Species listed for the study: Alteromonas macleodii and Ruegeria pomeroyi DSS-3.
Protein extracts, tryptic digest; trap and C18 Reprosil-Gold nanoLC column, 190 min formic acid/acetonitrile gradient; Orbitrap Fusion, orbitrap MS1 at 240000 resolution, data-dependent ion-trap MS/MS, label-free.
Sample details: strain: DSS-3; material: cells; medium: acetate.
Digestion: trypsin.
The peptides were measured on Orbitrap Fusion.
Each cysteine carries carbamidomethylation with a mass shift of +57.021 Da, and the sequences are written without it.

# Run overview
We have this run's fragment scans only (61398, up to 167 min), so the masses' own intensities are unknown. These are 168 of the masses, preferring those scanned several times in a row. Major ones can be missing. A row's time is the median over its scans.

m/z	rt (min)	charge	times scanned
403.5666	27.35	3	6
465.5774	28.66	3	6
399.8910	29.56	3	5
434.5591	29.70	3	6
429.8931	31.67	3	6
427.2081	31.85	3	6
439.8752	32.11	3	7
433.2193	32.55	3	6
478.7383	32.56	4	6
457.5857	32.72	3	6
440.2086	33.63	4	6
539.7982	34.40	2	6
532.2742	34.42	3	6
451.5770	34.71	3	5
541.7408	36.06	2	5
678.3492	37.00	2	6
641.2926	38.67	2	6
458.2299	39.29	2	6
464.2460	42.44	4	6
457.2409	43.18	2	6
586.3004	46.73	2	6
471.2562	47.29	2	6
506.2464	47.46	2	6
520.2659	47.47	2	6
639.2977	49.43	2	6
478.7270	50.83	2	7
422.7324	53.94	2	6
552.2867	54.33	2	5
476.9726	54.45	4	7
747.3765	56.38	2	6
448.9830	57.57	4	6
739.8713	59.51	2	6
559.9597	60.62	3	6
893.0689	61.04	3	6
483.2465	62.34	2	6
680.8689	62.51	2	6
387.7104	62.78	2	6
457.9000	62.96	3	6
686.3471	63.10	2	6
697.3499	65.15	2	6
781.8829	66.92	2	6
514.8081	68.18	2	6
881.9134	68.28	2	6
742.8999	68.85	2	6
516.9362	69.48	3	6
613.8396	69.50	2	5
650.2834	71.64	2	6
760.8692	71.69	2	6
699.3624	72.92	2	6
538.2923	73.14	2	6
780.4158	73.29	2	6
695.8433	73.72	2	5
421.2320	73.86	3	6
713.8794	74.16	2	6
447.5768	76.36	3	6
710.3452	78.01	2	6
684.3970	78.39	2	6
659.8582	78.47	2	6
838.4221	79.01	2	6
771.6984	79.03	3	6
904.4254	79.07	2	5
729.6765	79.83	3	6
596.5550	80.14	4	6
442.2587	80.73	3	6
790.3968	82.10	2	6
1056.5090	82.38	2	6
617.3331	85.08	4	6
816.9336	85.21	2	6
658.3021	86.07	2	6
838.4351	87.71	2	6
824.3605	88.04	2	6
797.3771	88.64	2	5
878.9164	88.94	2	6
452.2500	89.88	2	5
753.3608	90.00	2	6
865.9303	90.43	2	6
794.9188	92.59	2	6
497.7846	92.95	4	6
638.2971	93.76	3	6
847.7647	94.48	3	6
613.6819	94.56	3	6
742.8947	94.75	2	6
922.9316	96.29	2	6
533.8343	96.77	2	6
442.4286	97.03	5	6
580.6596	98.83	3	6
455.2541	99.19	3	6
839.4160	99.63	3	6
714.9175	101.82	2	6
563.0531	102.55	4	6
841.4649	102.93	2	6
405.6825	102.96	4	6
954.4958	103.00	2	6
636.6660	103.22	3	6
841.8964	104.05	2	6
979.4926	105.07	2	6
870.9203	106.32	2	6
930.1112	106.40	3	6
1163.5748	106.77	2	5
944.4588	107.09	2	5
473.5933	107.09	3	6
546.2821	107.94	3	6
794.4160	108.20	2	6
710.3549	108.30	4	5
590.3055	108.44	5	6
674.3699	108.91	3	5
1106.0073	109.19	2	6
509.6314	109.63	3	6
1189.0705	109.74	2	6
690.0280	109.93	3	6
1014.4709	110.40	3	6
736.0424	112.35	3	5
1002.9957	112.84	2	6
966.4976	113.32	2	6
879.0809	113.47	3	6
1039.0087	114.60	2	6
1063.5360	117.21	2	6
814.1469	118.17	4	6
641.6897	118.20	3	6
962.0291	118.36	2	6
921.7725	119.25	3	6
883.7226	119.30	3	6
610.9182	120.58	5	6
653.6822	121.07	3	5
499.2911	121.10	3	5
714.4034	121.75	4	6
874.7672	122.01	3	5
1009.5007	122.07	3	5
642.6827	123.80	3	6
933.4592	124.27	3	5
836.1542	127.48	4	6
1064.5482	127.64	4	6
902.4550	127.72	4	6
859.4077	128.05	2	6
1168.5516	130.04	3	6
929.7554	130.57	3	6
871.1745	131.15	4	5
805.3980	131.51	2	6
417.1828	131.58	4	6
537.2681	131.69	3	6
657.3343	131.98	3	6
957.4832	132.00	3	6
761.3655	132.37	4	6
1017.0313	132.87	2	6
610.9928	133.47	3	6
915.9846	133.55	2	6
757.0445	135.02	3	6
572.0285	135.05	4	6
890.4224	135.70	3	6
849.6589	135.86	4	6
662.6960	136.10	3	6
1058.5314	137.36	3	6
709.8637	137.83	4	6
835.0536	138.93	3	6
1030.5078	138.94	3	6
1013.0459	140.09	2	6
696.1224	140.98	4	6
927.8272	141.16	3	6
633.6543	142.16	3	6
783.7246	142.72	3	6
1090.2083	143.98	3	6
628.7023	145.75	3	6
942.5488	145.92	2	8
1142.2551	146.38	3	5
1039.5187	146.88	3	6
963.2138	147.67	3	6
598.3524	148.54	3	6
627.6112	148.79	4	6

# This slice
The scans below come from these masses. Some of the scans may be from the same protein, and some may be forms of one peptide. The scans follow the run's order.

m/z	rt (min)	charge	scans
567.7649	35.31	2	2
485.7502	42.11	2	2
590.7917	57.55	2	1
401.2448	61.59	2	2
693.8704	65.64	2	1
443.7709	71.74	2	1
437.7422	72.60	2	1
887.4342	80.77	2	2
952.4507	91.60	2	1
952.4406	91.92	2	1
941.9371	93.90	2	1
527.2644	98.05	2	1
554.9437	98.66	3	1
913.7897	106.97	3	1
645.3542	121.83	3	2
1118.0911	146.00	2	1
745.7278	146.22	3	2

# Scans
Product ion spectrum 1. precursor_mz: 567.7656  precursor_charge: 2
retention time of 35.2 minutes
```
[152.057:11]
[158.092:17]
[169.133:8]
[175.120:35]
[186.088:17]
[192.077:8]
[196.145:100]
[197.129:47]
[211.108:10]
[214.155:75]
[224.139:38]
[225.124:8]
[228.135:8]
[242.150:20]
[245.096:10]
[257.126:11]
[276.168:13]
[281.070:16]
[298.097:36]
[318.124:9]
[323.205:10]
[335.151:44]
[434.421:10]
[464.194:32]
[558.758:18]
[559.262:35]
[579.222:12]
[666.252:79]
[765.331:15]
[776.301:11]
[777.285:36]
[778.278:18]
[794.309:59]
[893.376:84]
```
Fragment ions: y1 (175.120), y2 (335.151), y3 (464.194), y4 (579.222), y5 (666.252), y6 (794.309), y7 (893.376), b2 (242.150), y1-17 (158.092), y2-17 (318.124), y6-18 (776.301), y6-17 (777.285), b2-18 (224.139), b2-17 (225.124), b3-18 (323.205), a2 (214.155), prec-18^2+ (558.758), int VQ (228.135)
Putative peptide: QIVQSDECR (confidence 99%)

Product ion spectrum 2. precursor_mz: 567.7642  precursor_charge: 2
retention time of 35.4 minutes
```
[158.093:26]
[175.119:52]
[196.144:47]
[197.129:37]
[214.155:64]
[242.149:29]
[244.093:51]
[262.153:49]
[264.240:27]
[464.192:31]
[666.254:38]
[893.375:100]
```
Same precursor as scan 1 and at about the same time. Recurring here: that scan's b2, y1, y3, y5 and y7.
Fragment ions: y1 (175.119), y3 (464.192), y5 (666.254), y7 (893.375), b2 (242.149), y1-17 (158.093), a2 (214.155)
Putative peptide: QIVQSDECR (confidence 99%)

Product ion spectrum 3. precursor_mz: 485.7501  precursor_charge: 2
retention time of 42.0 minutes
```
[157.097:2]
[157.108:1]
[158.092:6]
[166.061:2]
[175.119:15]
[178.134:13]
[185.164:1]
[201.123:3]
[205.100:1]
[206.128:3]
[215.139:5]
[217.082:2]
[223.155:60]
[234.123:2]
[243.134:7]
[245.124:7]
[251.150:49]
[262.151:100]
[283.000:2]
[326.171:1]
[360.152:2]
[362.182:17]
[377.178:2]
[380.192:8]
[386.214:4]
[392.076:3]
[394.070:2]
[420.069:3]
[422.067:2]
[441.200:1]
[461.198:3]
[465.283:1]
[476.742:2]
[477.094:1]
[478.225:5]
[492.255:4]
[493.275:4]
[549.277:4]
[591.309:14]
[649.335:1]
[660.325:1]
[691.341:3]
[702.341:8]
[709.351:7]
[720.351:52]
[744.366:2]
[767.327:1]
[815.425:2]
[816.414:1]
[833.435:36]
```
Fragment ions: y1 (175.119), y2 (262.151), y3 (377.178), y4 (478.225), y5 (591.309), y6 (720.351), y7 (833.435), b2 (251.150), b3 (380.192), b4 (493.275), b6 (709.351), y1-18 (157.108), y1-17 (158.092), y2-17 (245.124), y3-17 (360.152), y4-17 (461.198), y6-18 (702.341), y7-18 (815.425), y7-17 (816.414), b3-18 (362.182), b6-18 (691.341), a2 (223.155), a4 (465.283), prec-18^2+ (476.742), int IT (215.139), int TD (217.082), int LE (243.134)
Putative peptide: HLEITDSR (confidence 99%)

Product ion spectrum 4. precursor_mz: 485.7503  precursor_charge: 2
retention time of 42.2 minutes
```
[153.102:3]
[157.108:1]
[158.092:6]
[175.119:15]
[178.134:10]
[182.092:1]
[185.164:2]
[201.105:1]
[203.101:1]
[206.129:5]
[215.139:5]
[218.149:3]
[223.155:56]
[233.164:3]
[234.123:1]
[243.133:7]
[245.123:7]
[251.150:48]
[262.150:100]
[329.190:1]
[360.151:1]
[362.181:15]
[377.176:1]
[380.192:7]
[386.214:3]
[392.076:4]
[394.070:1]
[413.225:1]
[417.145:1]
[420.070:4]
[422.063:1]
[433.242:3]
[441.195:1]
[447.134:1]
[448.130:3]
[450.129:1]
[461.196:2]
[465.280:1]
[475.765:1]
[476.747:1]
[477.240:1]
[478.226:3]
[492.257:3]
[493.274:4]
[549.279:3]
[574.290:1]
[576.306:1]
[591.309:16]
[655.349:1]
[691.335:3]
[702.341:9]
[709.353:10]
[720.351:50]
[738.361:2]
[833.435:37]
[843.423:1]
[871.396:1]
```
The same precursor as scan 3 and at about the same time. The peaks in common include that scan's b6, y1, y2, y3, y4, y5, y6 and y7.
Fragment ions: y1 (175.119), y2 (262.150), y3 (377.176), y4 (478.226), y5 (591.309), y6 (720.351), y7 (833.435), b2 (251.150), b3 (380.192), b4 (493.274), b6 (709.353), y1-18 (157.108), y1-17 (158.092), y2-17 (245.123), y3-17 (360.151), y4-17 (461.196), y6-18 (702.341), b3-18 (362.181), b6-18 (691.335), a2 (223.155), a4 (465.280), prec-18^2+ (476.747), prec-17^2+ (477.240), int IT (215.139), int LE (243.133)
Putative peptide: HLEITDSR (confidence 99%)

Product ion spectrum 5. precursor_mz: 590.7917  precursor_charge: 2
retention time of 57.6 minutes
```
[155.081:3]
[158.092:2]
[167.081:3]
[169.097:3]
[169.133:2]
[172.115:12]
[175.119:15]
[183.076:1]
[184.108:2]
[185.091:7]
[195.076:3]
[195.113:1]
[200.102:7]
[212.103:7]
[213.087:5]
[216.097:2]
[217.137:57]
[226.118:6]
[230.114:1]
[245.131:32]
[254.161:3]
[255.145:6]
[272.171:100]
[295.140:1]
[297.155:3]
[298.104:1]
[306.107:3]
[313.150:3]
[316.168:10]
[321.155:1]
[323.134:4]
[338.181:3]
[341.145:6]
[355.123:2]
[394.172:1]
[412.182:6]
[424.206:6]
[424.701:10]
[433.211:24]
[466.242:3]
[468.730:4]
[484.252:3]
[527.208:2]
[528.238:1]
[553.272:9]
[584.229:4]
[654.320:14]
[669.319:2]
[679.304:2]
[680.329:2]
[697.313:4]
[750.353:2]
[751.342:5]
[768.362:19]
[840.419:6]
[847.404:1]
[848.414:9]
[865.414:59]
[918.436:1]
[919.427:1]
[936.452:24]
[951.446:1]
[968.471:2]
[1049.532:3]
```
Fragment ions: y1 (175.119), y2 (338.181), y3 (466.242), y4 (553.272), y5 (654.320), y6 (768.362), y7 (865.414), y7^2+ (433.211), y8 (936.452), y8^2+ (468.730), y9 (1049.532), b2 (245.131), b3 (316.168), y1-17 (158.092), y2-17 (321.155), y6-18 (750.353), y6-17 (751.342), y7-18 (847.404), y7-18^2+ (424.206), y7-17^2+ (424.701), y8-18 (918.436), y8-17 (919.427), a2 (217.137), int AP (169.097), int PN-28 (184.108), int PN (212.103), int NT (216.097), int PNT-18 (295.140), int PNT (313.150), int PNTSQ (528.238)
Putative peptide: MLAPNTSQYR (confidence 99%)
Probably co-isolated: DPQADGLPDPR/2 at m/z 590.78, with b2 (213.087), y2 (272.171), b3 (341.145), b4 (412.182), y4 (484.252), b5 (527.208), b6 (584.229), b7 (697.313), y8 (840.419)

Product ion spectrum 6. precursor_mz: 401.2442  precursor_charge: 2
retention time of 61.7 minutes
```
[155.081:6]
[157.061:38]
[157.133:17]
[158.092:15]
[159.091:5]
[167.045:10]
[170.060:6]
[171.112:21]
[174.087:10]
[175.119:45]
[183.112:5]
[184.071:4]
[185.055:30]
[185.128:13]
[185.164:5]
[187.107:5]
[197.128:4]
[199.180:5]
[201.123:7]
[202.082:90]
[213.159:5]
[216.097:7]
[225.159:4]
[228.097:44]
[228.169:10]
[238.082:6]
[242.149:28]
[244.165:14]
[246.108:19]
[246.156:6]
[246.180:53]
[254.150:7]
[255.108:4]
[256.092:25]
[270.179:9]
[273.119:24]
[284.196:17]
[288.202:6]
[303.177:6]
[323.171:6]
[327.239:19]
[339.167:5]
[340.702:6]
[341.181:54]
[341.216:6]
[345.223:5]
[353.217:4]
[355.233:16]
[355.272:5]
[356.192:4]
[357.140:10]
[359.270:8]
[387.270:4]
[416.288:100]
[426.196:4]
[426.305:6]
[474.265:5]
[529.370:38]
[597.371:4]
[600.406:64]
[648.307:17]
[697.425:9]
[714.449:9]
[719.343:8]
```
Fragment ions: y2 (246.180), y4 (416.288), y5 (529.370), y6 (600.406), y7 (714.449), b2 (202.082), b3 (273.119), y2-18 (228.169), y7-17 (697.425), b2-18 (184.071), b2-17 (185.055), b3-18 (255.108), b3-17 (256.092), b5-17 (426.196), a2 (174.087), int AL-28 (157.133), int LG (171.112), int AL (185.128), int LV-28 (185.164), int LV (213.159), int ALG (242.149), int GLV (270.179), int LGL (284.196), int ALGL (355.233), int NALG (356.192)
Putative peptide: SNALGLVK (confidence 99%)

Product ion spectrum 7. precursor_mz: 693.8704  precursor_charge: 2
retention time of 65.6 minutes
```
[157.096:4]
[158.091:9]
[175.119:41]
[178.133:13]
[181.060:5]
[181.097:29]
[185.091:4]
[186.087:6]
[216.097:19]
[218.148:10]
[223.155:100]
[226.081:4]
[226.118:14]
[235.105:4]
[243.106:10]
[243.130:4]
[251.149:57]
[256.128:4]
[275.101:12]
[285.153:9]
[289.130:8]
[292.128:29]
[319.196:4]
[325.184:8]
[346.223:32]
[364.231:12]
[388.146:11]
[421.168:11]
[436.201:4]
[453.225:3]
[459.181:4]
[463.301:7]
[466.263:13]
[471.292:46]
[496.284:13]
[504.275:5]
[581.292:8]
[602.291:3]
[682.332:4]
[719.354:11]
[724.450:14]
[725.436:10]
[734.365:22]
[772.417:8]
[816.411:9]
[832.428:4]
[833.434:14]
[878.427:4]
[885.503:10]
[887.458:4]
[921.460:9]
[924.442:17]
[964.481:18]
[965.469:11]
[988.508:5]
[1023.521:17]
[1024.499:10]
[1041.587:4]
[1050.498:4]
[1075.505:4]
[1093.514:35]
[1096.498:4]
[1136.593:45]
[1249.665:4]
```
Fragment ions: y2 (218.148), y3 (319.196), y4 (466.263), y5 (581.292), y6 (682.332), y8 (924.442), y9 (1023.521), y10 (1136.593), y11 (1249.665), b2 (251.149), b3 (364.231), b4 (463.301), b3-18 (346.223), a2 (223.155), int NQTD (459.181)
Putative peptide: HILVNQTDFTAK (confidence 99%)

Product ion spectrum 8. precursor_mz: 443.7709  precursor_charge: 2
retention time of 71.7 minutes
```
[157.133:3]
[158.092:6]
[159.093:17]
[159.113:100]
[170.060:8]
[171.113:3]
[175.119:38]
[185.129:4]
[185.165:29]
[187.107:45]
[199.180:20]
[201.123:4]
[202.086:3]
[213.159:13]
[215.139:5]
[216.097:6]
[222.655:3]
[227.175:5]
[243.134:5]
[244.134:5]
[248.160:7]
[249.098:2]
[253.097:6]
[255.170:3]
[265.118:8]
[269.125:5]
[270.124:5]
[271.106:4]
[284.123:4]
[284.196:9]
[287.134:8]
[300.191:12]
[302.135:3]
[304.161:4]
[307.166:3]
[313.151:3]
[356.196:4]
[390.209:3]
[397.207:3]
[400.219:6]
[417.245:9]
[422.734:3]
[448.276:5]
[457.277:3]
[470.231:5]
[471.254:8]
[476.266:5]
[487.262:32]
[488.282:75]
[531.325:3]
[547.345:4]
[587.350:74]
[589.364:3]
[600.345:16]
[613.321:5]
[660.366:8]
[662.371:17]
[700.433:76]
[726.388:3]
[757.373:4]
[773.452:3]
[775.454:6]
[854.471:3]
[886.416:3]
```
Fragment ions: y1 (175.119), y2 (304.161), y3 (417.245), y4 (488.282), y5 (587.350), y6 (700.433), b2 (187.107), b3 (300.191), y1-17 (158.092), y2-17 (287.134), y3-17 (400.219), y4-17 (471.254), a2 (159.113), int AL-28 (157.133), int VA (171.113), int AL (185.129), int VI-28 (185.165), int VI (213.159), int LE-28 (215.139), int LE (243.134), int IVA (284.196)
Putative peptide: SVIVALER (confidence 99%)

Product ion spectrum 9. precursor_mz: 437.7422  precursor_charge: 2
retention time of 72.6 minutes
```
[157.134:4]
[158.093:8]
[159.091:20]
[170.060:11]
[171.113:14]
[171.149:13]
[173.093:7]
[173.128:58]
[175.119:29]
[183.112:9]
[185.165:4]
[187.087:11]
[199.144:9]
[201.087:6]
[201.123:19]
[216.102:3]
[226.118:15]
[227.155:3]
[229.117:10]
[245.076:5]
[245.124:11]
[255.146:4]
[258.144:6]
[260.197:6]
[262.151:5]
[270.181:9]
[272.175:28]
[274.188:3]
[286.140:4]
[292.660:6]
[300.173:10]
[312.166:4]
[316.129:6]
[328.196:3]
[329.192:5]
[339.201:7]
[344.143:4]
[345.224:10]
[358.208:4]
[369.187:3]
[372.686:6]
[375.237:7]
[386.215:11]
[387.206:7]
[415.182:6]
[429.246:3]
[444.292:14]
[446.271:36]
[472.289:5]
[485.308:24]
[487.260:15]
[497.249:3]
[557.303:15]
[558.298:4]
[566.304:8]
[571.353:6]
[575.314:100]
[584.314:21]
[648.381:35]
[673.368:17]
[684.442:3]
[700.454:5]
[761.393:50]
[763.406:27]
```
Fragment ions: y1 (175.119), y2 (262.151), y3 (375.237), y4 (446.271), y5 (575.314), y6 (761.393), b2 (300.173), y1-17 (158.093), y2-17 (245.124), y3-17 (358.208), y4-17 (429.246), y5-18 (557.303), y6-17^2+ (372.686), a2 (272.175), int EA-28 (173.093), int LS-28 (173.128), int LS-18 (183.112), int EA (201.087), int LS (201.123), int WE (316.129), imm. W (159.091)
Putative peptide: IWEALSR (confidence 99%)

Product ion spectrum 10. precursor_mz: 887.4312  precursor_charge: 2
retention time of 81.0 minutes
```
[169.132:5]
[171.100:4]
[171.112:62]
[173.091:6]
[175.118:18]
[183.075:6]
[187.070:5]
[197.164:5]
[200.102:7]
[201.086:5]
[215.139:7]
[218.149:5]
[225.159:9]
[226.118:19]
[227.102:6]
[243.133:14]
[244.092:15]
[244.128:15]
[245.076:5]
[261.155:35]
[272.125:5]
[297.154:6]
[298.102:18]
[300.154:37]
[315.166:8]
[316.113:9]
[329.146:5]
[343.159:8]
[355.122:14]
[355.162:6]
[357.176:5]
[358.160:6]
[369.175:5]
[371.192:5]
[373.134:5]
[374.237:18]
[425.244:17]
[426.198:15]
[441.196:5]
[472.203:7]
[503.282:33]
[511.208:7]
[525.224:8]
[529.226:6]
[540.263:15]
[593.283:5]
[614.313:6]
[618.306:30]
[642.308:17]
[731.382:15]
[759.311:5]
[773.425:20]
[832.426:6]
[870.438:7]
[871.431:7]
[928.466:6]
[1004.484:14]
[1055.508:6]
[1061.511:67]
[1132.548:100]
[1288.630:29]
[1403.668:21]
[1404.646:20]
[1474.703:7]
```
Fragment ions: y2 (261.155), y3 (374.237), y4 (503.282), y5 (618.306), y6 (731.382), y7 (832.426), y9 (1004.484), y10 (1061.511), y11 (1132.548), y13 (1288.630), y14 (1403.668), y15 (1474.703), b2 (171.112), b3 (300.154), b4 (371.192), b7 (642.308), y2-17 (244.128), b6-18 (525.224), a7 (614.313), int EA-28 (173.091), int EA-18 (183.075), int AD (187.070), int EA (201.086), int TL (215.139), int LE (243.133), int ADG (244.092), int DE (245.076), int DGV (272.125), int EAD-18 (298.102), int EAD (316.113), int ADGV (343.159), int EIN (357.176), int LDE (358.160), int EADG (373.134), int DEIN (472.203)
Putative peptide: GLEADGVAGDGTLDEINK (confidence 99%)

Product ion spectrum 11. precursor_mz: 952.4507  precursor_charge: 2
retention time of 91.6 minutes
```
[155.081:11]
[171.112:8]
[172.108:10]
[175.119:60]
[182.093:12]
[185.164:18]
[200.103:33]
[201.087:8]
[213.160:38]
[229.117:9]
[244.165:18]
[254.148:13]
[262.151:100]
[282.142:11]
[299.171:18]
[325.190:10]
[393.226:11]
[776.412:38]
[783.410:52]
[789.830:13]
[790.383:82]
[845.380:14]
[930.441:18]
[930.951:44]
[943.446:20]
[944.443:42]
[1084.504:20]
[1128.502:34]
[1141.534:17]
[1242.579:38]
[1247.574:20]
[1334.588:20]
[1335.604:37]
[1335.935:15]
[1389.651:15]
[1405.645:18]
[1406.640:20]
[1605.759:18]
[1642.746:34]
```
Fragment ions: y1 (175.119), y7 (783.410), y10 (1084.504), y11 (1247.574), y12 (1334.588), y13 (1405.645), b2 (200.103), b3 (299.171), b2-18 (182.093), b3-17 (282.142), a2 (172.108), prec-18^2+ (943.446), y13 13C (1406.640)
Putative peptide: QAVAEASYGEDGVAAFYR (confidence 90%)

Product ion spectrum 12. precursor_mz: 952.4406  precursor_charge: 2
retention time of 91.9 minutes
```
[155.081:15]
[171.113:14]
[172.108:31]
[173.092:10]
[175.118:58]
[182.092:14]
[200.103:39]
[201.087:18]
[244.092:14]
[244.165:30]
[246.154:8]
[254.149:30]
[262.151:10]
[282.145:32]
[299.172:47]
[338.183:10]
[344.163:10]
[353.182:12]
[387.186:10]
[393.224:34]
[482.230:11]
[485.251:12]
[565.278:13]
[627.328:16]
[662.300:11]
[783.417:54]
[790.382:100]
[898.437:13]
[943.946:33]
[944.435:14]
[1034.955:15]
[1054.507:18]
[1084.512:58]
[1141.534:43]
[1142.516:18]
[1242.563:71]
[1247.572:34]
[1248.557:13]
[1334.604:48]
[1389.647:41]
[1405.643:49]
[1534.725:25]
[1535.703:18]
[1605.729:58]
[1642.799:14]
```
Same precursor as scan 11 and at about the same time. The peaks in common include that scan's b2, b3, y1, y7, y10, y11, y12 and y13.
Fragment ions: y1 (175.118), y2 (338.183), y3 (485.251), y5 (627.328), y7 (783.417), y8 (898.437), y10 (1084.512), y11 (1247.572), y12 (1334.604), y13 (1405.643), y15 (1605.729), b2 (200.103), b3 (299.172), b2-18 (182.092), b3-17 (282.145), b4-17 (353.182), b5-17 (482.230), a2 (172.108), int AV (171.113), int AE-28 (173.092), int AE (201.087)
Putative peptide: QAVAEASYGEDGVAAFYR (confidence 99%)

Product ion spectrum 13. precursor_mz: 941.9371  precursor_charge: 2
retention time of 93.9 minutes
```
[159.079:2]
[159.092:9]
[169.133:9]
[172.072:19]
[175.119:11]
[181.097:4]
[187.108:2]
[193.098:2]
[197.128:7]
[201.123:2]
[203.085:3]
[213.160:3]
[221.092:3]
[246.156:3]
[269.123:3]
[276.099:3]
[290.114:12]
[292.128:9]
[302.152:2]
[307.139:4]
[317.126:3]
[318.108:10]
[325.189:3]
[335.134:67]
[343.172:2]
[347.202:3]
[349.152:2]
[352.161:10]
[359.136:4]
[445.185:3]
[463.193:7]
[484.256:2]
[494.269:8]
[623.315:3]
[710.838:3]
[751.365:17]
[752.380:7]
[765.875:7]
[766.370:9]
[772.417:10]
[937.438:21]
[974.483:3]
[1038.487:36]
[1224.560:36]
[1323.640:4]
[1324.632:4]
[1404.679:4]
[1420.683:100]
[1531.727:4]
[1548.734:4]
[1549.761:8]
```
Fragment ions: y1 (175.119), y2 (246.156), y3 (347.202), y4 (494.269), y5 (623.315), y7 (751.365), y9 (937.438), y10 (1038.487), y11 (1224.560), y12 (1323.640), y13 (1420.683), y13^2+ (710.838), y14 (1548.734), b2 (172.072), b3 (335.134), b4 (463.193), y14-17 (1531.727), y14-18^2+ (765.875), y14-17^2+ (766.370), b3-18 (317.126), b3-17 (318.108), b4-18 (445.185), a3 (307.139), int PV-28 (169.133), int GY-28 (193.098), int PV (197.128), int GY (221.092), int YQ (292.128), int QPV (325.189), int GYQ (349.152), int PVWT (484.256), imm. W (159.092), y12 13C (1324.632)
Putative peptide: NGYQPVWTGEGAEFTAR (confidence 99%)

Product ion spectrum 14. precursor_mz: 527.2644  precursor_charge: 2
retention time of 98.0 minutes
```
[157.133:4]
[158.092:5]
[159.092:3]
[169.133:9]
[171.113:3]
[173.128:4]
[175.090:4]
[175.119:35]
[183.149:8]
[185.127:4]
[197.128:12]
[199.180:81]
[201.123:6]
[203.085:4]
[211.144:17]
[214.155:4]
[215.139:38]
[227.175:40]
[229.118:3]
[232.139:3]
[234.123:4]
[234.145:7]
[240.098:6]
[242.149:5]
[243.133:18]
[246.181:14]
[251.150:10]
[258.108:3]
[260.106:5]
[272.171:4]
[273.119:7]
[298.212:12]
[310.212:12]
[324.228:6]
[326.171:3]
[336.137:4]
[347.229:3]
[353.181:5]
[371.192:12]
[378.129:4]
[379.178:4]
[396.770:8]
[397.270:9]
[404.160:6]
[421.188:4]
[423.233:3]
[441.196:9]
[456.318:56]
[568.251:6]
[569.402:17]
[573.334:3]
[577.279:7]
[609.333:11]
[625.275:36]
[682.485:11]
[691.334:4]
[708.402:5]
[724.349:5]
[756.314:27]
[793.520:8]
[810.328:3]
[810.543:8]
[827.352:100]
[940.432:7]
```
Fragment ions: y1 (175.119), y3 (421.188), y4 (568.251), y5 (625.275), y6 (756.314), y7 (827.352), y8 (940.432), b2 (227.175), b3 (298.212), y1-17 (158.092), y2-17 (273.119), y3-17 (404.160), y7-17 (810.328), a2 (199.180), int IA-28 (157.133), int AM-28 (175.090), int IA (185.127), int AM (203.085), int AMG (260.106), int MGF (336.137)
Putative peptide: LIAMGFMDR (confidence 99%)
Probably co-isolated: LEQILPLVK/2 at m/z 526.84, with b2 (243.133), y2 (246.181), b3 (371.192), y4 (456.318), y5 (569.402), y6 (682.485), y7 (810.543)

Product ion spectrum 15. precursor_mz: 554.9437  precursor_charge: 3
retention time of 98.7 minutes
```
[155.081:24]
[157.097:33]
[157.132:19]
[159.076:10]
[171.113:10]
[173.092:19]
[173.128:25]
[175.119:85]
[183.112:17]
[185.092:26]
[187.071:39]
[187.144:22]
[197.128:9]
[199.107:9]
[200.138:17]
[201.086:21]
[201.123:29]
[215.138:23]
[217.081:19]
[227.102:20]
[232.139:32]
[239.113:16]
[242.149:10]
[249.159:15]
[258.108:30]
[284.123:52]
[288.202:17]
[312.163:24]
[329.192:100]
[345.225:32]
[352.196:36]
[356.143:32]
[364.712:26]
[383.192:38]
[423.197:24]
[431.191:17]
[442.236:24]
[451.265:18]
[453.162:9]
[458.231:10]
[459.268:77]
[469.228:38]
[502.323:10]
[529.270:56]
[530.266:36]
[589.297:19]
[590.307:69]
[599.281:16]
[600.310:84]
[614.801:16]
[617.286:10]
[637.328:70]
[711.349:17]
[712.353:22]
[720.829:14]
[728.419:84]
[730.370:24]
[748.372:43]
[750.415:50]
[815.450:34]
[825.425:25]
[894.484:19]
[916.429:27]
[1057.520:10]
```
Fragment ions: y1 (175.119), y2 (232.139), y3 (329.192), y4 (458.231), y5 (529.270), y6 (600.310), y10 (1057.520), b3 (258.108), y3-17 (312.163), b9-18 (916.429), int EPG (284.123)
Putative peptide: GAEAYLSELQAAEPGR via the M+1 peak (confidence 99%)

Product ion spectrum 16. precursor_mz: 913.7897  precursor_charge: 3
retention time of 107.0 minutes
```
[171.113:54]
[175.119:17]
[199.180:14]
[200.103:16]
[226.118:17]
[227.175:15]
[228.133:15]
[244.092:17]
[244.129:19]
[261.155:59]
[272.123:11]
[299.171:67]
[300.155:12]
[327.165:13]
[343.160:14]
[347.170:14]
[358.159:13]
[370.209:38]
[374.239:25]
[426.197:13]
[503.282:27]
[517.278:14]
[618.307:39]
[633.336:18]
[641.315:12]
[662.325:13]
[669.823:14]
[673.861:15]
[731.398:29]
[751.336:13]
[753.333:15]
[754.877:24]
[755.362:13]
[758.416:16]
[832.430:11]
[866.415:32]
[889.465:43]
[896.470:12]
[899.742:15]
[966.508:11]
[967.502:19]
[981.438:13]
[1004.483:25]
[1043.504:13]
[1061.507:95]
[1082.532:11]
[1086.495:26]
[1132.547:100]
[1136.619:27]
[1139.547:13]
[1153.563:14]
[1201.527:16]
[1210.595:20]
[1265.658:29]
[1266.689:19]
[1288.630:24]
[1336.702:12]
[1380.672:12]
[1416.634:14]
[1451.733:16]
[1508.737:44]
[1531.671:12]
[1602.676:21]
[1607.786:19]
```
Against scan 10, this peptide measures about 965.50 Da heavier. The peaks in common include that scan's y4, y5, y6, y7, y9, y10, y11 and y13. Moved by the same mass: that scan's b2 to 1136.619 (b11 here), b3 to 1265.658 (b12 here), b4 to 1336.702 (b13 here), b7 to 1607.786 (b16 here).
Fragment ions: y2 (261.155), y3 (374.239), y4 (503.282), y5 (618.307), y6 (731.398), y7 (832.430), y8 (889.465), y9 (1004.483), y10 (1061.507), y11 (1132.547), y13 (1288.630), b2 (171.113), b3 (299.171), b4 (370.209), b5 (517.278), b7 (758.416), b9 (966.508), b11 (1136.619), b12 (1265.658), b12^2+ (633.336), b13 (1336.702), b14 (1451.733), b15 (1508.737), b15^2+ (754.877), b16 (1607.786), y2-17 (244.129), y10-18 (1043.504), int QA (200.103), int VQ (228.133), int ADG (244.092), int DGV (272.123), int GLE (300.155), int ADGV (343.160), int QAF (347.170), int LDE (358.159)
Putative peptide: AVQAFQLAHGLEADGVAGDGTLDEINK (confidence 99%)

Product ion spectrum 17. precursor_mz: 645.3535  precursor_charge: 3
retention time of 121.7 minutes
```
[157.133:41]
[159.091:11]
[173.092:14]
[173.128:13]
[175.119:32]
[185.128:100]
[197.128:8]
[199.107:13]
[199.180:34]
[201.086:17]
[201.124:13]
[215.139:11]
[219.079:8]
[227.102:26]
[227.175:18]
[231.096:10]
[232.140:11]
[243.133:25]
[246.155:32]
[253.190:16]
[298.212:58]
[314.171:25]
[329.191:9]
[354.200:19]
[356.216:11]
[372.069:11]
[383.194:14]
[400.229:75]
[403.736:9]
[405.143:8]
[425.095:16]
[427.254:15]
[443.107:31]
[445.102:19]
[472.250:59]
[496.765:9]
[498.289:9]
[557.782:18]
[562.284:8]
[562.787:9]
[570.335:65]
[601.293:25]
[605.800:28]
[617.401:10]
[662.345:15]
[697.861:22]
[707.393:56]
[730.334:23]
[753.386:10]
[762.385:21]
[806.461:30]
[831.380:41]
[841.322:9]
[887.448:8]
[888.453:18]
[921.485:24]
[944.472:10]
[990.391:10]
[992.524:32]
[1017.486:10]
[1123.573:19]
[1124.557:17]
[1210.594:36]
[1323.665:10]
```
Fragment ions: y1 (175.119), y2 (232.140), y4 (400.229), y6 (570.335), y7 (707.393), y7^2+ (354.200), y8 (806.461), y8^2+ (403.736), y9 (921.485), y10 (992.524), y10^2+ (496.765), y11 (1123.573), y11^2+ (562.284), y12 (1210.594), y12^2+ (605.800), y13^2+ (662.345), y14^2+ (697.861), y15^2+ (762.385), b2 (185.128), b3 (298.212), a2 (157.133), int EA-28 (173.092), int LS-28 (173.128), int LI-28 (199.180), int EA (201.086), int LS (201.124), int IE-28 (215.139), int SM (219.079), int LI (227.175), int IE (243.133), int IEA (314.171), int LIE (356.216), int SMAD (405.143), int ALIE (427.254), y11^2+ 13C (562.787)
Putative peptide: IALIEALSMADVHGLPAGR (confidence 99%)

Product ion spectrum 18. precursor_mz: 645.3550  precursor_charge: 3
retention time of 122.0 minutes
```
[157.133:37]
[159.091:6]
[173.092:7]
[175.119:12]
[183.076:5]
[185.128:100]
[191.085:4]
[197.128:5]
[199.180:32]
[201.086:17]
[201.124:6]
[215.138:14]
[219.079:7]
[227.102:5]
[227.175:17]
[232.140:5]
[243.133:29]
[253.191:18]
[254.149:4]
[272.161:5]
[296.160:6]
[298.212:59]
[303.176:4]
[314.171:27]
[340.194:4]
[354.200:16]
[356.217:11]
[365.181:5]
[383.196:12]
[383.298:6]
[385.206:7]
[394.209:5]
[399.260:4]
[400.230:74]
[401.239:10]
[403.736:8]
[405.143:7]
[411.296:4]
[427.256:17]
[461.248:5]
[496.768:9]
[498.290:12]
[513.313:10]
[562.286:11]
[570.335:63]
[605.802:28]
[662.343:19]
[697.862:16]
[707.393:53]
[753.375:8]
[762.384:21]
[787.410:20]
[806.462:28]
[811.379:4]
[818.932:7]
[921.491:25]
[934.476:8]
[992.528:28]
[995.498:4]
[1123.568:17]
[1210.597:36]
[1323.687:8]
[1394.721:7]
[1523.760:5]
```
Same precursor as scan 17 and at about the same time. Shared peaks include that scan's y10^2+, y11, y11^2+, y12, y12^2+, y13^2+, y14^2+ and y15^2+.
Fragment ions: y1 (175.119), y2 (232.140), y3 (303.176), y4 (400.230), y5 (513.313), y6 (570.335), y7 (707.393), y7^2+ (354.200), y8 (806.462), y8^2+ (403.736), y9 (921.491), y9^2+ (461.248), y10 (992.528), y10^2+ (496.768), y11 (1123.568), y11^2+ (562.286), y12 (1210.597), y12^2+ (605.802), y13 (1323.687), y13^2+ (662.343), y14 (1394.721), y14^2+ (697.862), y15 (1523.760), y15^2+ (762.384), y16^2+ (818.932), b2 (185.128), b3 (298.212), b4 (411.296), y15-18^2+ (753.375), a2 (157.133), a4 (383.298), int EA-28 (173.092), int EA-18 (183.076), int SM-28 (191.085), int LI-28 (199.180), int EA (201.086), int LS (201.124), int IE-28 (215.138), int SM (219.079), int LI (227.175), int IE (243.133), int ALS-18 (254.149), int ALS (272.161), int IEA-18 (296.160), int IEA (314.171), int LIE (356.217), int SMAD (405.143), int ALIE (427.256)
Putative peptide: IALIEALSMADVHGLPAGR (confidence 99%)

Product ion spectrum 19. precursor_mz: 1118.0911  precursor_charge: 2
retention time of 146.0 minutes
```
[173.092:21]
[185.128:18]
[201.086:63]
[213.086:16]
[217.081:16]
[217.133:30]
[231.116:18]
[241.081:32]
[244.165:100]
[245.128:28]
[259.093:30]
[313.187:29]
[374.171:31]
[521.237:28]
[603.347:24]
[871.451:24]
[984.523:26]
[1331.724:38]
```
Fragment ions: y2 (244.165), y8 (871.451), y12 (1331.724), b2 (185.128), b3 (313.187), int EA-28 (173.092), int EA (201.086), int DP (213.086), int PF-28 (217.133), int PF (245.128), int PFE (374.171), int PFEF (521.237)
Putative peptide: LAQPFEFAYALLALQEADPK (confidence 90%)

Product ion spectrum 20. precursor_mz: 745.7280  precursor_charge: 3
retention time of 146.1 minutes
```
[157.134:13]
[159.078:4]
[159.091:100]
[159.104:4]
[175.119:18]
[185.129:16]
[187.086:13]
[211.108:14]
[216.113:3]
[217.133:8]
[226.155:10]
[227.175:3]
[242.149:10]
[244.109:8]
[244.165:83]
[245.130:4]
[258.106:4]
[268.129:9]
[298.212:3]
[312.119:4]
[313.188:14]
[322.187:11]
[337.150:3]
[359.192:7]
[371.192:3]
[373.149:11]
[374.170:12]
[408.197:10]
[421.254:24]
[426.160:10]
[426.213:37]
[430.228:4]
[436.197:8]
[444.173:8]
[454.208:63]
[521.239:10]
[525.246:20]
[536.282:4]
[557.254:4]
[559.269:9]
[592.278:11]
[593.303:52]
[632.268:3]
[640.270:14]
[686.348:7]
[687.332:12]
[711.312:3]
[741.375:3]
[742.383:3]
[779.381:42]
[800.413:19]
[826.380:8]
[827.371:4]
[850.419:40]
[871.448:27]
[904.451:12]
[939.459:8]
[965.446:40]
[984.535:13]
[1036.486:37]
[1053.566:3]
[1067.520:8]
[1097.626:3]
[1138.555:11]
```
The same neutral mass as scan 19, in a different charge state and at about the same time. The peaks in common include scan 19's b2, b3, y2 and y8.
Fragment ions: y2 (244.165), y3 (359.192), y4 (430.228), y5 (559.269), y6 (687.332), y7 (800.413), y8 (871.448), y9 (984.535), y10 (1097.626), b2 (185.129), b3 (313.188), b6 (686.348), b8 (904.451), b9 (1067.520), b10 (1138.555), y2-18 (226.155), a2 (157.134), int ALL (298.212), int LQE (371.192), int PFE (374.170), int QEAD (444.173), int PFEF (521.239), int PFEFA (592.278)
Putative peptide: LAQPFEFAYALLALQEADPK (confidence 99%)

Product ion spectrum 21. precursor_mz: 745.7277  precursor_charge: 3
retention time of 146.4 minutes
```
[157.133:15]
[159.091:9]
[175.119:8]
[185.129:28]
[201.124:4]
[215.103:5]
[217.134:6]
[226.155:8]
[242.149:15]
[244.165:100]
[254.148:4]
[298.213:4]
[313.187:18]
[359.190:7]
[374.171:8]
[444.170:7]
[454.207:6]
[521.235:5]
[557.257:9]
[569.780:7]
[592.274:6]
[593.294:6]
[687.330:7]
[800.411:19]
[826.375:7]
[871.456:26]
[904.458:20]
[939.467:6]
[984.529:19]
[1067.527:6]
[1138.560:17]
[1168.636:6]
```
Same precursor as scan 20 and at about the same time. Shared peaks include that scan's b9, b10, y2, y3, y6, y7, y8 and y9.
Fragment ions: y2 (244.165), y3 (359.190), y6 (687.330), y7 (800.411), y8 (871.456), y9 (984.529), y11 (1168.636), b2 (185.129), b3 (313.187), b8 (904.458), b9 (1067.527), b10 (1138.560), y2-18 (226.155), a2 (157.133), int LQ (242.149), int ALL (298.213), int PFE (374.171), int QEAD (444.170), int PFEFA (592.274)
Putative peptide: LAQPFEFAYALLALQEADPK (confidence 99%)

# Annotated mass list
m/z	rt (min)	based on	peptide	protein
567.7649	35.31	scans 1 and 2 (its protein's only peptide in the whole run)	QIVQSDECR	Thermonuclease family protein (Q5LPQ9) (rests on one peptide)
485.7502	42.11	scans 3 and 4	HLEITDSR	Peptidoglycan binding protein, putative (Q5LS41)
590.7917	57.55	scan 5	MLAPNTSQYR	Peptidoglycan binding protein, putative (Q5LS41)
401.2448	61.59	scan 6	SNALGLVK	Peptidoglycan binding protein, putative (Q5LS41)
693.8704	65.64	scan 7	HILVNQTDFTAK	Peptidoglycan binding protein, putative (Q5LS41)
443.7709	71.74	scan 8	SVIVALER	Peptidoglycan binding protein, putative (Q5LS41)
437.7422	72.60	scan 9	IWEALSR	Peptidoglycan binding protein, putative (Q5LS41)
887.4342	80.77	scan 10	GLEADGVAGDGTLDEINK	Peptidoglycan binding protein, putative (Q5LS41)
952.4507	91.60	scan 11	QAVAEASYGEDGVAAFYR	Peptidoglycan binding protein, putative (Q5LS41)
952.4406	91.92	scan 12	QAVAEASYGEDGVAAFYR	Peptidoglycan binding protein, putative (Q5LS41)
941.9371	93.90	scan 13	NGYQPVWTGEGAEFTAR	Peptidoglycan binding protein, putative (Q5LS41)
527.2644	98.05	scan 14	LIAMGFMDR	Peptidoglycan binding protein, putative (Q5LS41)
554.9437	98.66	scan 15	GAEAYLSELQAAEPGR via the M+1 peak	Peptidoglycan binding protein, putative (Q5LS41)
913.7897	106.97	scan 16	AVQAFQLAHGLEADGVAGDGTLDEINK	Peptidoglycan binding protein, putative (Q5LS41)
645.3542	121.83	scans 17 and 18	IALIEALSMADVHGLPAGR	Peptidoglycan binding protein, putative (Q5LS41)
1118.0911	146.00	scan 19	LAQPFEFAYALLALQEADPK	Peptidoglycan binding protein, putative (Q5LS41)
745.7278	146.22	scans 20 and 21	LAQPFEFAYALLALQEADPK	Peptidoglycan binding protein, putative (Q5LS41)

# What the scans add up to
- Scans 3, 4, 5, 6, 7, 8, 9, 10, 11, 12, 13, 14, 15, 16, 17, 18, 19, 20 and 21: 14 peptides of Peptidoglycan binding protein, putative (SPO1929, Q5LS41). These scans cover residues 39-56, 58-74, 76-94, 153-168, 172-181, 224-232, 245-271, 279-286, 298-309, 373-380, 410-417, 451-470 and 521-527 of its 537 residues.